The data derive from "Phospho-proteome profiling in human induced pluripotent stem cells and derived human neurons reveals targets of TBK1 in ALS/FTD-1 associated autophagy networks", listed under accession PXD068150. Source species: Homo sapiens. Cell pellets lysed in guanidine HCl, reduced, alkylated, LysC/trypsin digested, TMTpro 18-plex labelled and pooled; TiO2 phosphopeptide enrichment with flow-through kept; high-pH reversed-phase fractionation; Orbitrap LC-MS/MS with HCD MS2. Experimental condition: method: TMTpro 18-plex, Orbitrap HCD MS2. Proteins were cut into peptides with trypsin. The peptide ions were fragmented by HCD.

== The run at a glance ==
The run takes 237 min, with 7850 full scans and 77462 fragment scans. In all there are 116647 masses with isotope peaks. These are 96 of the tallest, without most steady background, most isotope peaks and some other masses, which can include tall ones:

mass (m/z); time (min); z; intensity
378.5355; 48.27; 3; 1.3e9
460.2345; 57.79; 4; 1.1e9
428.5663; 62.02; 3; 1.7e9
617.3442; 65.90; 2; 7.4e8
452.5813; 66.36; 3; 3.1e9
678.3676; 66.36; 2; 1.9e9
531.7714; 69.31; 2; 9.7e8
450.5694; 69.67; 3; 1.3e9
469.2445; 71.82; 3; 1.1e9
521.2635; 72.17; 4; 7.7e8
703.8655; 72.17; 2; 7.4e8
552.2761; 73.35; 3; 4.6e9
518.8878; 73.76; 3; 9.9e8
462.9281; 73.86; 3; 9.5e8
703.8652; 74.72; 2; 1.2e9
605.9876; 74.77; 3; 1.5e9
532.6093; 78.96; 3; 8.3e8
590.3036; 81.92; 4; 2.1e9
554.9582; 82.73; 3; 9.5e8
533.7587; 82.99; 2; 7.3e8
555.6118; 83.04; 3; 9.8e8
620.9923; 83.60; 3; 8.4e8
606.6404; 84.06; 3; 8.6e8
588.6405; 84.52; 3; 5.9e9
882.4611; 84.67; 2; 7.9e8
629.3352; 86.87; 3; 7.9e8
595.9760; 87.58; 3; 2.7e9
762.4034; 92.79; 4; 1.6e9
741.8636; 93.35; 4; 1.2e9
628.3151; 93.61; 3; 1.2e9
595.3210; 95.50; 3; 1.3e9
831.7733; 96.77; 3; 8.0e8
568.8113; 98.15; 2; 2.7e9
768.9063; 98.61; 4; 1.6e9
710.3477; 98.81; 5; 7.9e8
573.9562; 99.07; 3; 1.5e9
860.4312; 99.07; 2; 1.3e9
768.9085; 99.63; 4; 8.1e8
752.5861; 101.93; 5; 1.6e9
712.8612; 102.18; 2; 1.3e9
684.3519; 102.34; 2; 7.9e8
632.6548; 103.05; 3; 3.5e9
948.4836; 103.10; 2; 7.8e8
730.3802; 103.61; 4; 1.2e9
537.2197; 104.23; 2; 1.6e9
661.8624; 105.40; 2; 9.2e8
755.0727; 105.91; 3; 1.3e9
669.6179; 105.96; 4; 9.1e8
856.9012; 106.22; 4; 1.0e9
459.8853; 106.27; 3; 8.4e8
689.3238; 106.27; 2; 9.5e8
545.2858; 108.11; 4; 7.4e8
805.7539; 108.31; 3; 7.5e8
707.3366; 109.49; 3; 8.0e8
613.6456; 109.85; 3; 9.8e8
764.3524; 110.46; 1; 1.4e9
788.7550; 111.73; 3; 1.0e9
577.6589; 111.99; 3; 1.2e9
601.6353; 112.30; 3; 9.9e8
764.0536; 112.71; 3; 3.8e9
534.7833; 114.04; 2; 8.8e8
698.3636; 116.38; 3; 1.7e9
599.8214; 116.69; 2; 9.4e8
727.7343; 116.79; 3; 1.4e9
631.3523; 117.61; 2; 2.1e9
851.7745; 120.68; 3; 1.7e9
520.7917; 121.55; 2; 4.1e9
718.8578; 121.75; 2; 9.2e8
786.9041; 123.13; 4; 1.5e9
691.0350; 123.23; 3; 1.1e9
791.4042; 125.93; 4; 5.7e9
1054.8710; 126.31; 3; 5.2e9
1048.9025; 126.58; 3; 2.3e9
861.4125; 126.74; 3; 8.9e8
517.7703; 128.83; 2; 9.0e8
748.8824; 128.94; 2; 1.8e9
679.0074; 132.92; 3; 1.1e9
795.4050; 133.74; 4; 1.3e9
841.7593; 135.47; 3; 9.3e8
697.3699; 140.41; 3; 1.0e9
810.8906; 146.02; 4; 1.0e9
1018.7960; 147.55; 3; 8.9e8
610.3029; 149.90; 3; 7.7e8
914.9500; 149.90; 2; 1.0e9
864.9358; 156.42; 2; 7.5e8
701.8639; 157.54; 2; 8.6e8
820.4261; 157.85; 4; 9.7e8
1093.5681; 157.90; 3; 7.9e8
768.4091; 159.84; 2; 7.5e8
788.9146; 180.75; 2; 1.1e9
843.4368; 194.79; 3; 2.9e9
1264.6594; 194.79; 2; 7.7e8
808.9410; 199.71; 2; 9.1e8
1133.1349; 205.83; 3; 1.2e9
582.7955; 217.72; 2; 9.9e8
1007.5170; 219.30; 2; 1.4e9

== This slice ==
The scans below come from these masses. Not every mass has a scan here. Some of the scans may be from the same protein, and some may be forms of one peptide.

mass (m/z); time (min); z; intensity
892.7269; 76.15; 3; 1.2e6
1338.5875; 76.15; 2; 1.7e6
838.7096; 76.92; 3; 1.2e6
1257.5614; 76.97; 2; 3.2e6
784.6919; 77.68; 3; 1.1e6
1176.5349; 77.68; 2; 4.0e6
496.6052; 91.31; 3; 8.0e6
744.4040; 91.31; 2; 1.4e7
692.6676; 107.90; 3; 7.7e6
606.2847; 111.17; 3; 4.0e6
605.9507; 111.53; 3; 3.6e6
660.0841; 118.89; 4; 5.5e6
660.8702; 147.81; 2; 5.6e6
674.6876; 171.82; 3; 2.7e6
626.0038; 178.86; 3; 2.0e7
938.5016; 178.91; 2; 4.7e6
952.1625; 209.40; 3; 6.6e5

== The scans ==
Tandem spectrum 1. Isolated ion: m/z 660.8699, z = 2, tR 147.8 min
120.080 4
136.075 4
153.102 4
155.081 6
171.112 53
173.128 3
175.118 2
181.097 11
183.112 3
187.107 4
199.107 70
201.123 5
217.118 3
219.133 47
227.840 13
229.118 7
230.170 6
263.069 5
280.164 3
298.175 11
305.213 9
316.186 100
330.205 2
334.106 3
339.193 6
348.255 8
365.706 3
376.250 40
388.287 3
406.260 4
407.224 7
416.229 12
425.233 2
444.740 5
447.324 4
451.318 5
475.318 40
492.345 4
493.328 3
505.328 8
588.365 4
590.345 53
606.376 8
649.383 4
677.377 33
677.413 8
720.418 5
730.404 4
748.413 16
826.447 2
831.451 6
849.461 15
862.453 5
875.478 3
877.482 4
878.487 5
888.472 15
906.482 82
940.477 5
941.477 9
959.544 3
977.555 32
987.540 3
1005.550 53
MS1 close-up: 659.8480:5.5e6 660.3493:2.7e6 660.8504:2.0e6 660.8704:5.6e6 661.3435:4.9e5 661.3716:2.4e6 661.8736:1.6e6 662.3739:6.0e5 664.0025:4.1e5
Peak assignments:
  219.13 y2
  316.19 y3
  376.25 b1
  475.32 b2
  590.35 b3
  677.38 b4
  748.41 b5
  849.46 b6
  906.48 b7
  1005.55 b8
  201.12 y2-H2O
  298.18 y3-H2O
  730.40 b5-H2O
  831.45 b6-H2O
  888.47 b7-H2O
  987.54 b8-H2O
  348.26 a1
  447.32 a2
  649.38 a4
  720.42 a5
  878.49 a7
  977.56 a8
  171.11 PT-CO internal
  181.10 PT-H2O internal
  199.11 PT internal
  305.21 whole tag
Shortlist:
1. (tmtpro)-AVN(deam)SATGVPTV | 99%

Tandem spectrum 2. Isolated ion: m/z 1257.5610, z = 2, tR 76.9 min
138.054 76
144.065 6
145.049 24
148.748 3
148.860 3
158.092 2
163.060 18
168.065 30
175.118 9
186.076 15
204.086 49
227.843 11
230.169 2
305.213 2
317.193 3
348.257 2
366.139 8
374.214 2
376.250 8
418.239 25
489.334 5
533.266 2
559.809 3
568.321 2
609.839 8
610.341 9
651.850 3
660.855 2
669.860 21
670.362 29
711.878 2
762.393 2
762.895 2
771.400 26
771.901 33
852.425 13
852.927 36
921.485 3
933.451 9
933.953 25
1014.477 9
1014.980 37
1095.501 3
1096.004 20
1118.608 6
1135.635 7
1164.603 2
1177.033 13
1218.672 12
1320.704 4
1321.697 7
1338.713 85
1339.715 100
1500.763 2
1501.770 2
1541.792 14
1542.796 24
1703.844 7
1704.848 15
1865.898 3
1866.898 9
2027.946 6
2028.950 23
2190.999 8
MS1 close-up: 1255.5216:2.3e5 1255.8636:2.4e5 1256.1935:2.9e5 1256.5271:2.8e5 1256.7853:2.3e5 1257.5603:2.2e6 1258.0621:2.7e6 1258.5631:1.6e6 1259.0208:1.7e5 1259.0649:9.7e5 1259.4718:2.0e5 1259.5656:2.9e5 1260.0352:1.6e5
Peak assignments:
  175.12 y1
  317.19 y3
  418.24 y4
  533.27 y5
  376.25 b1
  489.33 b2
  158.09 y1-NH3
  348.26 a1
  138.05 HexNAc fragment oxonium
  144.07 HexNAc fragment oxonium
  168.07 HexNAc-2H2O oxonium
  186.08 HexNAc-H2O oxonium
  204.09 HexNAc oxonium
  366.14 HexHexNAc oxonium
  568.32 Y0++
  669.86 Y1++
  771.40 Y2++
  852.43 Y3++
  933.45 Y4++
  1014.48 Y5++
  1135.64 Y0
  1338.71 Y1
  1541.79 Y2
  1703.84 Y3
  1865.90 Y4
  2027.95 Y5
  305.21 whole tag
  670.36 Y1++ M+1
  771.90 Y2++ M+1
  1339.72 Y1 M+1
  1542.80 Y2 M+1
Shortlist:
1. (tmtpro)-AIN(HexNAc2Hex6)DTAAR | 90%

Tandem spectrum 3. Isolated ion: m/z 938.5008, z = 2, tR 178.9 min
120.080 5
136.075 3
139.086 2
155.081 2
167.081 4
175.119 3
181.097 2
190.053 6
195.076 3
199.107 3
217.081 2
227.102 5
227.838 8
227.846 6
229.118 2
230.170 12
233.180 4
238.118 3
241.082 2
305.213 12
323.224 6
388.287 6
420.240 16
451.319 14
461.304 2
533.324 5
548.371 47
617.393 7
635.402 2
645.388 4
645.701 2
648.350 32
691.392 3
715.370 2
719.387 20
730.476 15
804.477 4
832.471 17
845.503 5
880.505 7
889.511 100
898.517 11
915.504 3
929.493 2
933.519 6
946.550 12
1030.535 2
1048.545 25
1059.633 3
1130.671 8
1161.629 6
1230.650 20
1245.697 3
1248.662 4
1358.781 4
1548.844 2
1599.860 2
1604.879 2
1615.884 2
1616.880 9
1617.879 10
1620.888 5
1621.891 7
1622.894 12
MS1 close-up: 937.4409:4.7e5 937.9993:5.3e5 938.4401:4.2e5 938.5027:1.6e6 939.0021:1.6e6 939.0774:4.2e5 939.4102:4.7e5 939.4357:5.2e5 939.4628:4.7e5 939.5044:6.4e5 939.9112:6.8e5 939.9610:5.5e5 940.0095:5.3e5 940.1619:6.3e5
Peak assignments:
  451.32 y1
  548.37 y2
  715.37 y3
  420.24 b1
  533.32 b2
  648.35 b3
  719.39 b4
  832.47 b5
  933.52 b6
  1048.55 b7
  1161.63 b8
  617.39 y3-H3PO4
  730.48 y4-H3PO4
  845.50 y5-H3PO4
  946.55 y6-H3PO4
  1059.63 y7-H3PO4
  1130.67 y8-H3PO4
  1245.70 y9-H3PO4
  1358.78 y10-H3PO4
  915.50 b6-H2O
  1030.54 b7-H2O
  1230.65 b9-H3PO4
  691.39 a4
  804.48 a5
  889.51 precursor-H3PO4++
  929.49 precursor-H2O++
  217.08 TD internal
  229.12 LD internal
  305.21 whole tag
Shortlist:
1. (tmtpro)-DLDAITDIS(ph)PK(tmtpro) | 99%

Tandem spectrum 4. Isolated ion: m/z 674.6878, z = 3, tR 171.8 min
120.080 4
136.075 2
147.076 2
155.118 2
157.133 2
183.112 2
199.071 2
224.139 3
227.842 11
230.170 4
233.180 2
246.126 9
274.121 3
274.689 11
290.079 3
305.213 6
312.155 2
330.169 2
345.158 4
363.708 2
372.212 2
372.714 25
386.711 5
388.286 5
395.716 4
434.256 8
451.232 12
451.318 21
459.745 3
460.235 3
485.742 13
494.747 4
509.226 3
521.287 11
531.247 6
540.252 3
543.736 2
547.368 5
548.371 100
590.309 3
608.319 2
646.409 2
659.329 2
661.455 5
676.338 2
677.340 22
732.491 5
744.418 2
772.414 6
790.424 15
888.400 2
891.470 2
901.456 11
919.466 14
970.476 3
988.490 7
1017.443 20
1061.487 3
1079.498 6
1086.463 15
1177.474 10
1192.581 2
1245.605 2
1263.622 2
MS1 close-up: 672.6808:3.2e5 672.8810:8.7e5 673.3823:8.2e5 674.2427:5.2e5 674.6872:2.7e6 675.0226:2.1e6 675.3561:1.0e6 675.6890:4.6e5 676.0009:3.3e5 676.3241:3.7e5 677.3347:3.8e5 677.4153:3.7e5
Peak assignments:
  451.32 y1
  548.37 y2
  274.69 y2++
  661.46 y3
  732.49 y4
  434.26 b1
  521.29 b2
  608.32 b3
  888.40 b5
  1017.44 b6
  1177.47 b7
  590.31 b3-H2O
  677.34 b4-H3PO4
  790.42 b5-H3PO4
  919.47 b6-H3PO4
  1079.50 b7-H3PO4
  1192.58 b8-H3PO4
  1263.62 b9-H3PO4
  246.13 C(cam)I-CO internal
  274.12 C(cam)I internal
  290.08 EC(cam) internal
  345.16 C(cam)IA internal
  305.21 whole tag
Shortlist:
1. (tmtpro)-ESSS(ph)LEC(cam)IAIPK(tmtpro) | 90%
2. (tmtpro)-ESS(ph)SLEC(cam)IAIPK(tmtpro) | 5%
These differ only in where the modification sits.

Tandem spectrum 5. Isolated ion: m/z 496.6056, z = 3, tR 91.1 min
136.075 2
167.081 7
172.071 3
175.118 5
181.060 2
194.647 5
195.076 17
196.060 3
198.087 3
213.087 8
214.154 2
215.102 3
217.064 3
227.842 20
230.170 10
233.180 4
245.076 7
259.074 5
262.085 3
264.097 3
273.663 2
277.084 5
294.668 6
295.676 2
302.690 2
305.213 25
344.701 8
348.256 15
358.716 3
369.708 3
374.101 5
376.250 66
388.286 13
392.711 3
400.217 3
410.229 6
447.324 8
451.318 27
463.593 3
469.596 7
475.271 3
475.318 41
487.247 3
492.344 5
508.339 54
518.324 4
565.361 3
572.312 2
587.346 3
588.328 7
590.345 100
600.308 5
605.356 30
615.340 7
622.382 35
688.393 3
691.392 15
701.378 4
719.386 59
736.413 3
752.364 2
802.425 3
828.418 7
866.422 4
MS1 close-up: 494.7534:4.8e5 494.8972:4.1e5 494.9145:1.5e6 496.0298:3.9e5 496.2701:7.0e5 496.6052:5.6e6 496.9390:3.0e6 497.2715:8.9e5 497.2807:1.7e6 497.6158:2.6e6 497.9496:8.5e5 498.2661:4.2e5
Peak assignments:
  451.32 y1
  508.34 y2
  622.38 y3
  376.25 b1
  475.32 b2
  590.35 b3
  719.39 b4
  866.42 b5
  605.36 y3-NH3
  701.38 b4-H2O
  802.43 b5-CH4SO
  348.26 a1
  447.32 a2
  691.39 a4
  475.27 precursor-CH4SO+++
  172.07 NG internal
  215.10 VD internal
  245.08 DE internal
  259.07 EM(ox)-H2O internal
  262.09 M(ox)N internal
  277.08 EM(ox) internal
  305.21 whole tag
Shortlist:
1. (tmtpro)-AVDEM(ox)NGK(tmtpro) | 99%

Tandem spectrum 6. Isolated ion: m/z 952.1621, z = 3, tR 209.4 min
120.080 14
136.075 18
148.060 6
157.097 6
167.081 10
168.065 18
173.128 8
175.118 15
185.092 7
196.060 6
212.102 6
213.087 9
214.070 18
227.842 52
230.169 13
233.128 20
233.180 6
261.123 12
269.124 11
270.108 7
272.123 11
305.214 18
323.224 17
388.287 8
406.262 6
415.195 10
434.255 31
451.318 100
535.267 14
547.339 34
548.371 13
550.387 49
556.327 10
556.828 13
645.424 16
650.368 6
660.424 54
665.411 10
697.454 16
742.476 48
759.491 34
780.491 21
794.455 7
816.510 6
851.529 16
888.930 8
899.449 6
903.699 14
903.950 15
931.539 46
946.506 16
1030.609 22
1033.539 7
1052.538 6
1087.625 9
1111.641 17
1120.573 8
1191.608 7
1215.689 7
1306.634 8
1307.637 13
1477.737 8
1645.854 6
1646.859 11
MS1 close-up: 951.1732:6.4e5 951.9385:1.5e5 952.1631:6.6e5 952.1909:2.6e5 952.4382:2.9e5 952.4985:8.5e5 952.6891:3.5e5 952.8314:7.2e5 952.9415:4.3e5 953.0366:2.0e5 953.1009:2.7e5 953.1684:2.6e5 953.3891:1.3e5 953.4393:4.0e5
Peak assignments:
  451.32 y1
  550.39 y2
  697.45 y3
  434.26 b1
  547.34 b2
  660.42 b3
  759.49 b4
  816.51 b5
  931.54 b6
  1030.61 b7
  1087.63 b8
  1215.69 b9
  1645.85 b13
  780.49 y4-H3PO4
  851.53 y5-H3PO4
  1111.64 y7-H3PO4
  1191.61 y7-H2O
  556.33 y7-H3PO4++
  1306.63 y8-H2O
  406.26 a1
  157.10 VG internal
  185.09 DP-CO internal
  213.09 DP internal
  233.13 PY-CO internal
  261.12 PY internal
  272.12 VGD internal
  120.08 imm F
  136.08 imm Y
  305.21 whole tag
  556.83 y7-H3PO4++ M+1
  1646.86 b13 M+1
Shortlist:
1. (tmtpro)-EILVGDVGQTVDDPYAT(ph)FVK(tmtpro) | 99%

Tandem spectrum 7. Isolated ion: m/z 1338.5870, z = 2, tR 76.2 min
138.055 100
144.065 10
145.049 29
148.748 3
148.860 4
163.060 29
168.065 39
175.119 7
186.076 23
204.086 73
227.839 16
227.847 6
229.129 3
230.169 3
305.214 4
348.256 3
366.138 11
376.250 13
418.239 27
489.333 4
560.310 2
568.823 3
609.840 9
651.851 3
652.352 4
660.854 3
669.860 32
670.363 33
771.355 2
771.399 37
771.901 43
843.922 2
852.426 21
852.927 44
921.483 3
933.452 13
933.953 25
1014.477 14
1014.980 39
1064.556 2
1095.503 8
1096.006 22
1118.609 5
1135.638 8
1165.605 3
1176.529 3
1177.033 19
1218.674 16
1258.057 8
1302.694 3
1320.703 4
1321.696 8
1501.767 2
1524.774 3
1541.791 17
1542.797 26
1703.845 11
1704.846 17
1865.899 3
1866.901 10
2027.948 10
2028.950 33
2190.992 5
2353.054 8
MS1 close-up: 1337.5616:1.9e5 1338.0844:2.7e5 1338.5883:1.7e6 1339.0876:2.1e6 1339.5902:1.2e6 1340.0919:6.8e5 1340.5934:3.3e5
Peak assignments:
  175.12 y1
  418.24 y4
  376.25 b1
  489.33 b2
  229.13 y2-NH3
  348.26 a1
  138.06 HexNAc fragment oxonium
  144.07 HexNAc fragment oxonium
  168.07 HexNAc-2H2O oxonium
  186.08 HexNAc-H2O oxonium
  204.09 HexNAc oxonium
  366.14 HexHexNAc oxonium
  669.86 Y1++
  771.40 Y2++
  852.43 Y3++
  933.45 Y4++
  1014.48 Y5++
  1135.64 Y0
  1541.79 Y2
  1703.85 Y3
  1865.90 Y4
  2027.95 Y5
  305.21 whole tag
  670.36 Y1++ M+1
  771.90 Y2++ M+1
  852.93 Y3++ M+1
  933.95 Y4++ M+1
  1542.80 Y2 M+1
  1704.85 Y3 M+1
Shortlist:
1. (tmtpro)-AIN(HexNAc2Hex7)DTAAR | 90%

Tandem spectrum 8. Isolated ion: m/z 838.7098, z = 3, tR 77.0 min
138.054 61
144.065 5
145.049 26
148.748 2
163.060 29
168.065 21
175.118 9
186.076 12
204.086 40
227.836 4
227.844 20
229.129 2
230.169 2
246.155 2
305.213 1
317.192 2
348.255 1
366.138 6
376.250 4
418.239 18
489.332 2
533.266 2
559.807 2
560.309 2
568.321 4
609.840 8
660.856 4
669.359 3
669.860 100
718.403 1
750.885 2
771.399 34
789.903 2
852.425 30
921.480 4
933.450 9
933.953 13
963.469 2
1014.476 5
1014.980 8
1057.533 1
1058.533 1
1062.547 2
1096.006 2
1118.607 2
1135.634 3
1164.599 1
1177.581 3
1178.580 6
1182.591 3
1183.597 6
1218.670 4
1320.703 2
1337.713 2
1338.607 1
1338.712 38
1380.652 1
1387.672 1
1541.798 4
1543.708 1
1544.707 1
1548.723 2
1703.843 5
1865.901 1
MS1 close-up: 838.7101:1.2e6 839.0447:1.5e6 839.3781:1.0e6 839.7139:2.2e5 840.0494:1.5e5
Peak assignments:
  175.12 y1
  246.16 y2
  317.19 y3
  418.24 y4
  533.27 y5
  376.25 b1
  489.33 b2
  718.40 b4
  229.13 y2-NH3
  348.26 a1
  138.05 HexNAc fragment oxonium
  144.07 HexNAc fragment oxonium
  168.07 HexNAc-2H2O oxonium
  186.08 HexNAc-H2O oxonium
  204.09 HexNAc oxonium
  366.14 HexHexNAc oxonium
  568.32 Y0++
  669.86 Y1++
  771.40 Y2++
  852.43 Y3++
  933.45 Y4++
  1014.48 Y5++
  1135.63 Y0
  1338.71 Y1
  1541.80 Y2
  1703.84 Y3
  1865.90 Y4
  305.21 whole tag
  933.95 Y4++ M+1
  1014.98 Y5++ M+1
Shortlist:
1. (tmtpro)-AIN(HexNAc2Hex6)DTAAR | 90%

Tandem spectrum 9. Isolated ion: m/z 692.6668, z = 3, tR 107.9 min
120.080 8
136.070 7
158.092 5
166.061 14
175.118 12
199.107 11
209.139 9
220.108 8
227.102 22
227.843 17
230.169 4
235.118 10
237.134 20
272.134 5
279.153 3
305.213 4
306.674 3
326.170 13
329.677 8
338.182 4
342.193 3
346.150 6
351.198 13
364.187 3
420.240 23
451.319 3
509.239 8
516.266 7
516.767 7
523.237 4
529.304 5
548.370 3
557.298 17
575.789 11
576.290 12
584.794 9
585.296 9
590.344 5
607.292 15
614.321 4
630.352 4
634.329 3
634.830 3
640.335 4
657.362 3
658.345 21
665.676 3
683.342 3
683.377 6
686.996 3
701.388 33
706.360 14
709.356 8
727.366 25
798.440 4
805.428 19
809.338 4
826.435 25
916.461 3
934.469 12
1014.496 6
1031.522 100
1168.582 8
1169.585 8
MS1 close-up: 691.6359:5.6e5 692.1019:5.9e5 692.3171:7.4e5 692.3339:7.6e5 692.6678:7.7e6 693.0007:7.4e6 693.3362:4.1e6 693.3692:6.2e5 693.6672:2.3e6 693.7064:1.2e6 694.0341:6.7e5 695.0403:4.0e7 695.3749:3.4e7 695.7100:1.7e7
Peak assignments:
  175.12 y1
  607.29 y5
  706.36 y6
  805.43 y7
  934.47 y8
  1031.52 y9
  516.27 y9++
  1168.58 y10
  584.79 y10++
  634.33 y11++
  420.24 b1
  557.30 b2
  279.15 b2++
  658.35 b3
  329.68 b3++
  809.34 b4
  523.24 b6++
  158.09 y1-NH3
  272.13 y2-NH3
  916.46 y8-H2O
  1014.50 y9-NH3
  575.79 y10-H2O++
  640.34 b3-H2O
  529.30 a2
  630.35 a3
  687.00 precursor-NH3+++
  199.11 PE-CO internal
  209.14 VH-CO internal
  227.10 PE internal
  235.12 HP internal
  237.13 VH internal
  326.17 PEV internal
  120.08 imm F
  305.21 whole tag
  516.77 y9++ M+1
  576.29 y10-H2O++ M+1
  585.30 y10++ M+1
  634.83 y11++ M+1
  1169.59 y10 M+1
Shortlist:
1. (tmtpro)-DHTC(triox)VHPEVVGNFNR | 90%

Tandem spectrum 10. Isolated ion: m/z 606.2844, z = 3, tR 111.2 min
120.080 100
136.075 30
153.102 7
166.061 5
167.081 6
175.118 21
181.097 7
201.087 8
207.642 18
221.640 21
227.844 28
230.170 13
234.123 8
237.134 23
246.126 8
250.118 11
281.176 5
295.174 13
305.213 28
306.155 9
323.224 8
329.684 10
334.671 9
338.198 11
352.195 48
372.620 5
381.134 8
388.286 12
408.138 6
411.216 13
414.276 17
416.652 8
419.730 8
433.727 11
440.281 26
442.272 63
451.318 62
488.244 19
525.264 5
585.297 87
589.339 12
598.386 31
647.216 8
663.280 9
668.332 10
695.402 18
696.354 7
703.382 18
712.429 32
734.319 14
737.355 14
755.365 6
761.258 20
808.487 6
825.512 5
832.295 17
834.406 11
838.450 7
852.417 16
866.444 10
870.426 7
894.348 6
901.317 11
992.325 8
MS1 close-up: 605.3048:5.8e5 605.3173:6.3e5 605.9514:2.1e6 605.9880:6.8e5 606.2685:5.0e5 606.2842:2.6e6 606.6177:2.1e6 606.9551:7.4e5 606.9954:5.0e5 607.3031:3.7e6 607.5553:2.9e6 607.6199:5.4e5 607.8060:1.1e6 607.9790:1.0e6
Peak assignments:
  175.12 y1
  488.24 y4
  585.30 y5
  442.27 b1
  221.64 b1++
  589.34 b2
  295.17 b2++
  703.38 b3
  352.20 b3++
  866.44 b4
  433.73 b4++
  668.33 y6-H3PO4
  334.67 y6-H3PO4++
  755.37 y7-H3PO4
  852.42 y8-H3PO4
  414.28 a1
  838.45 a4
  120.08 imm F
  136.08 imm Y
  305.21 whole tag
Shortlist:
1. (tmtpro)-HFNYPST(ph)PPSER selected as M+1 | 85%

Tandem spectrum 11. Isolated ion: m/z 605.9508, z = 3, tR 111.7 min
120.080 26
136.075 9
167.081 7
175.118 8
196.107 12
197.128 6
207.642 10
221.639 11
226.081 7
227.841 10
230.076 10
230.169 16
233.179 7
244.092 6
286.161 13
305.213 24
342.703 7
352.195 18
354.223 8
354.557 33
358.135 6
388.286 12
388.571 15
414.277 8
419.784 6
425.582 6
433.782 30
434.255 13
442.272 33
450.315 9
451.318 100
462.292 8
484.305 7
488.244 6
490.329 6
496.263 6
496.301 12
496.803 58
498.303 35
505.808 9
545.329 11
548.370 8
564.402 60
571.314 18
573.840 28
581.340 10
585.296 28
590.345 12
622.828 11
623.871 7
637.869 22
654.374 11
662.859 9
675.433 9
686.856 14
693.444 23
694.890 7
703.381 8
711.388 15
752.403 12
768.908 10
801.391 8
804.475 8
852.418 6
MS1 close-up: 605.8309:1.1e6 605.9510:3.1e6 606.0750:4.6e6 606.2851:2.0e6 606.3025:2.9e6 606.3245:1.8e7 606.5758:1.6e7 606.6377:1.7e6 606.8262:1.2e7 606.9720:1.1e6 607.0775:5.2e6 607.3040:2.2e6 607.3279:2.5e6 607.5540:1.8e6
Peak assignments:
  175.12 y1
  488.24 y4
  585.30 y5
  442.27 b1
  221.64 b1++
  703.38 b3
  352.20 b3++
  852.42 y8-H3PO4
  414.28 a1
  120.08 imm F
  136.08 imm Y
  305.21 whole tag
Shortlist:
1. (tmtpro)-HFNYPST(ph)PPSER | 55%
2. (tmtpro)-HFNYPS(ph)TPPSER | 25%
3. (tmtpro)-HFNY(ph)PSTPPSER | 20%
These differ only in where the modification sits.

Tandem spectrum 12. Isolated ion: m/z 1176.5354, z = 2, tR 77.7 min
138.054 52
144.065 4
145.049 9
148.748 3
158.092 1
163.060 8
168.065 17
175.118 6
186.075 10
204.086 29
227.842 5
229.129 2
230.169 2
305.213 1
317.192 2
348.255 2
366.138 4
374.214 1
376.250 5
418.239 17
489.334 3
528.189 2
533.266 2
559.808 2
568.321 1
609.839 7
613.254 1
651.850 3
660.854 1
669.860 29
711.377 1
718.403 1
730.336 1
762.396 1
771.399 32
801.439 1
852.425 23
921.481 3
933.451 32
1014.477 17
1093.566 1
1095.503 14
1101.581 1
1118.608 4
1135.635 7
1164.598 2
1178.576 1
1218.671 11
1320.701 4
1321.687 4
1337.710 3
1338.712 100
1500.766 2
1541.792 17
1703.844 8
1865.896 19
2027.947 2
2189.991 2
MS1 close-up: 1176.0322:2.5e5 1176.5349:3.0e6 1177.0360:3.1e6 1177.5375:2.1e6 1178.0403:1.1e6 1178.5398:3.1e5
Peak assignments:
  175.12 y1
  317.19 y3
  418.24 y4
  533.27 y5
  376.25 b1
  489.33 b2
  718.40 b4
  158.09 y1-NH3
  229.13 y2-NH3
  801.44 b5-H2O
  348.26 a1
  138.05 HexNAc fragment oxonium
  144.07 HexNAc fragment oxonium
  168.07 HexNAc-2H2O oxonium
  186.08 HexNAc-H2O oxonium
  204.09 HexNAc oxonium
  366.14 HexHexNAc oxonium
  528.19 Hex2HexNAc oxonium
  568.32 Y0++
  669.86 Y1++
  771.40 Y2++
  852.43 Y3++
  933.45 Y4++
  1014.48 Y5++
  1135.64 Y0
  1338.71 Y1
  1541.79 Y2
  1703.84 Y3
  1865.90 Y4
  2027.95 Y5
  305.21 whole tag
Shortlist:
1. (tmtpro)-AIN(HexNAc2Hex5)DTAAR | 90%

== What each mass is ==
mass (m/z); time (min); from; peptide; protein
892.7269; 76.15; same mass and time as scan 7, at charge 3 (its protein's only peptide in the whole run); (tmtpro)-AIN(HexNAc2Hex7)DTAAR; DSC2 (rests on one peptide)
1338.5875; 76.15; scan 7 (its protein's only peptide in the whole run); (tmtpro)-AIN(HexNAc2Hex7)DTAAR; DSC2 (rests on one peptide)
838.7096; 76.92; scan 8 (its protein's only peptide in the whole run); (tmtpro)-AIN(HexNAc2Hex6)DTAAR; DSC2 (rests on one peptide)
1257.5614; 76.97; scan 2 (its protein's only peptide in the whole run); (tmtpro)-AIN(HexNAc2Hex6)DTAAR; DSC2 (rests on one peptide)
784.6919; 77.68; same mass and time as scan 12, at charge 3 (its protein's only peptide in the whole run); (tmtpro)-AIN(HexNAc2Hex5)DTAAR; DSC2 (rests on one peptide)
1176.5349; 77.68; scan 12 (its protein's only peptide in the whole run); (tmtpro)-AIN(HexNAc2Hex5)DTAAR; DSC2 (rests on one peptide)
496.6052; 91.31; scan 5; (tmtpro)-AVDEM(ox)NGK(tmtpro); PABPC1 (or a close relative)
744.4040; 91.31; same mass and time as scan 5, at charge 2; (tmtpro)-AVDEM(ox)NGK(tmtpro); PABPC1 (or a close relative)
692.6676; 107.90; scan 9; (tmtpro)-DHTC(triox)VHPEVVGNFNR; BRIP1
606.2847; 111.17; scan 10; (tmtpro)-HFNYPST(ph)PPSER selected as M+1; BRIP1
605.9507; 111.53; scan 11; (tmtpro)-HFNYPST(ph)PPSER (site uncertain); BRIP1
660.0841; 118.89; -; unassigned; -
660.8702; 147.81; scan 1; (tmtpro)-AVN(deam)SATGVPTV; PABPC1 (or a close relative)
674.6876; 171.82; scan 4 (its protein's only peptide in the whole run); (tmtpro)-ESSS(ph)LEC(cam)IAIPK(tmtpro) (site uncertain); ZNF451 (rests on one peptide)
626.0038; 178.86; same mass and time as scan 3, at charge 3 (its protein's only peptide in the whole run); (tmtpro)-DLDAITDIS(ph)PK(tmtpro); ZKSCAN5 (rests on one peptide)
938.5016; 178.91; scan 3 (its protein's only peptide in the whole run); (tmtpro)-DLDAITDIS(ph)PK(tmtpro); ZKSCAN5 (rests on one peptide)
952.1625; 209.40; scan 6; (tmtpro)-EILVGDVGQTVDDPYAT(ph)FVK(tmtpro); CFL1

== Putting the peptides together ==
- Scans 1 and 5: 2 peptides of Polyadenylate-binding protein 1 (PABPC1, P11940). These scans cover residues 247-254 and 626-636 of its 636 residues. Each could also come from a close relative.
- Scans 9, 10 and 11: 2 peptides of Fanconi anemia group J protein (BRIP1, Q9BX63). These scans cover residues 107-118 and 280-294 of its 1249 residues.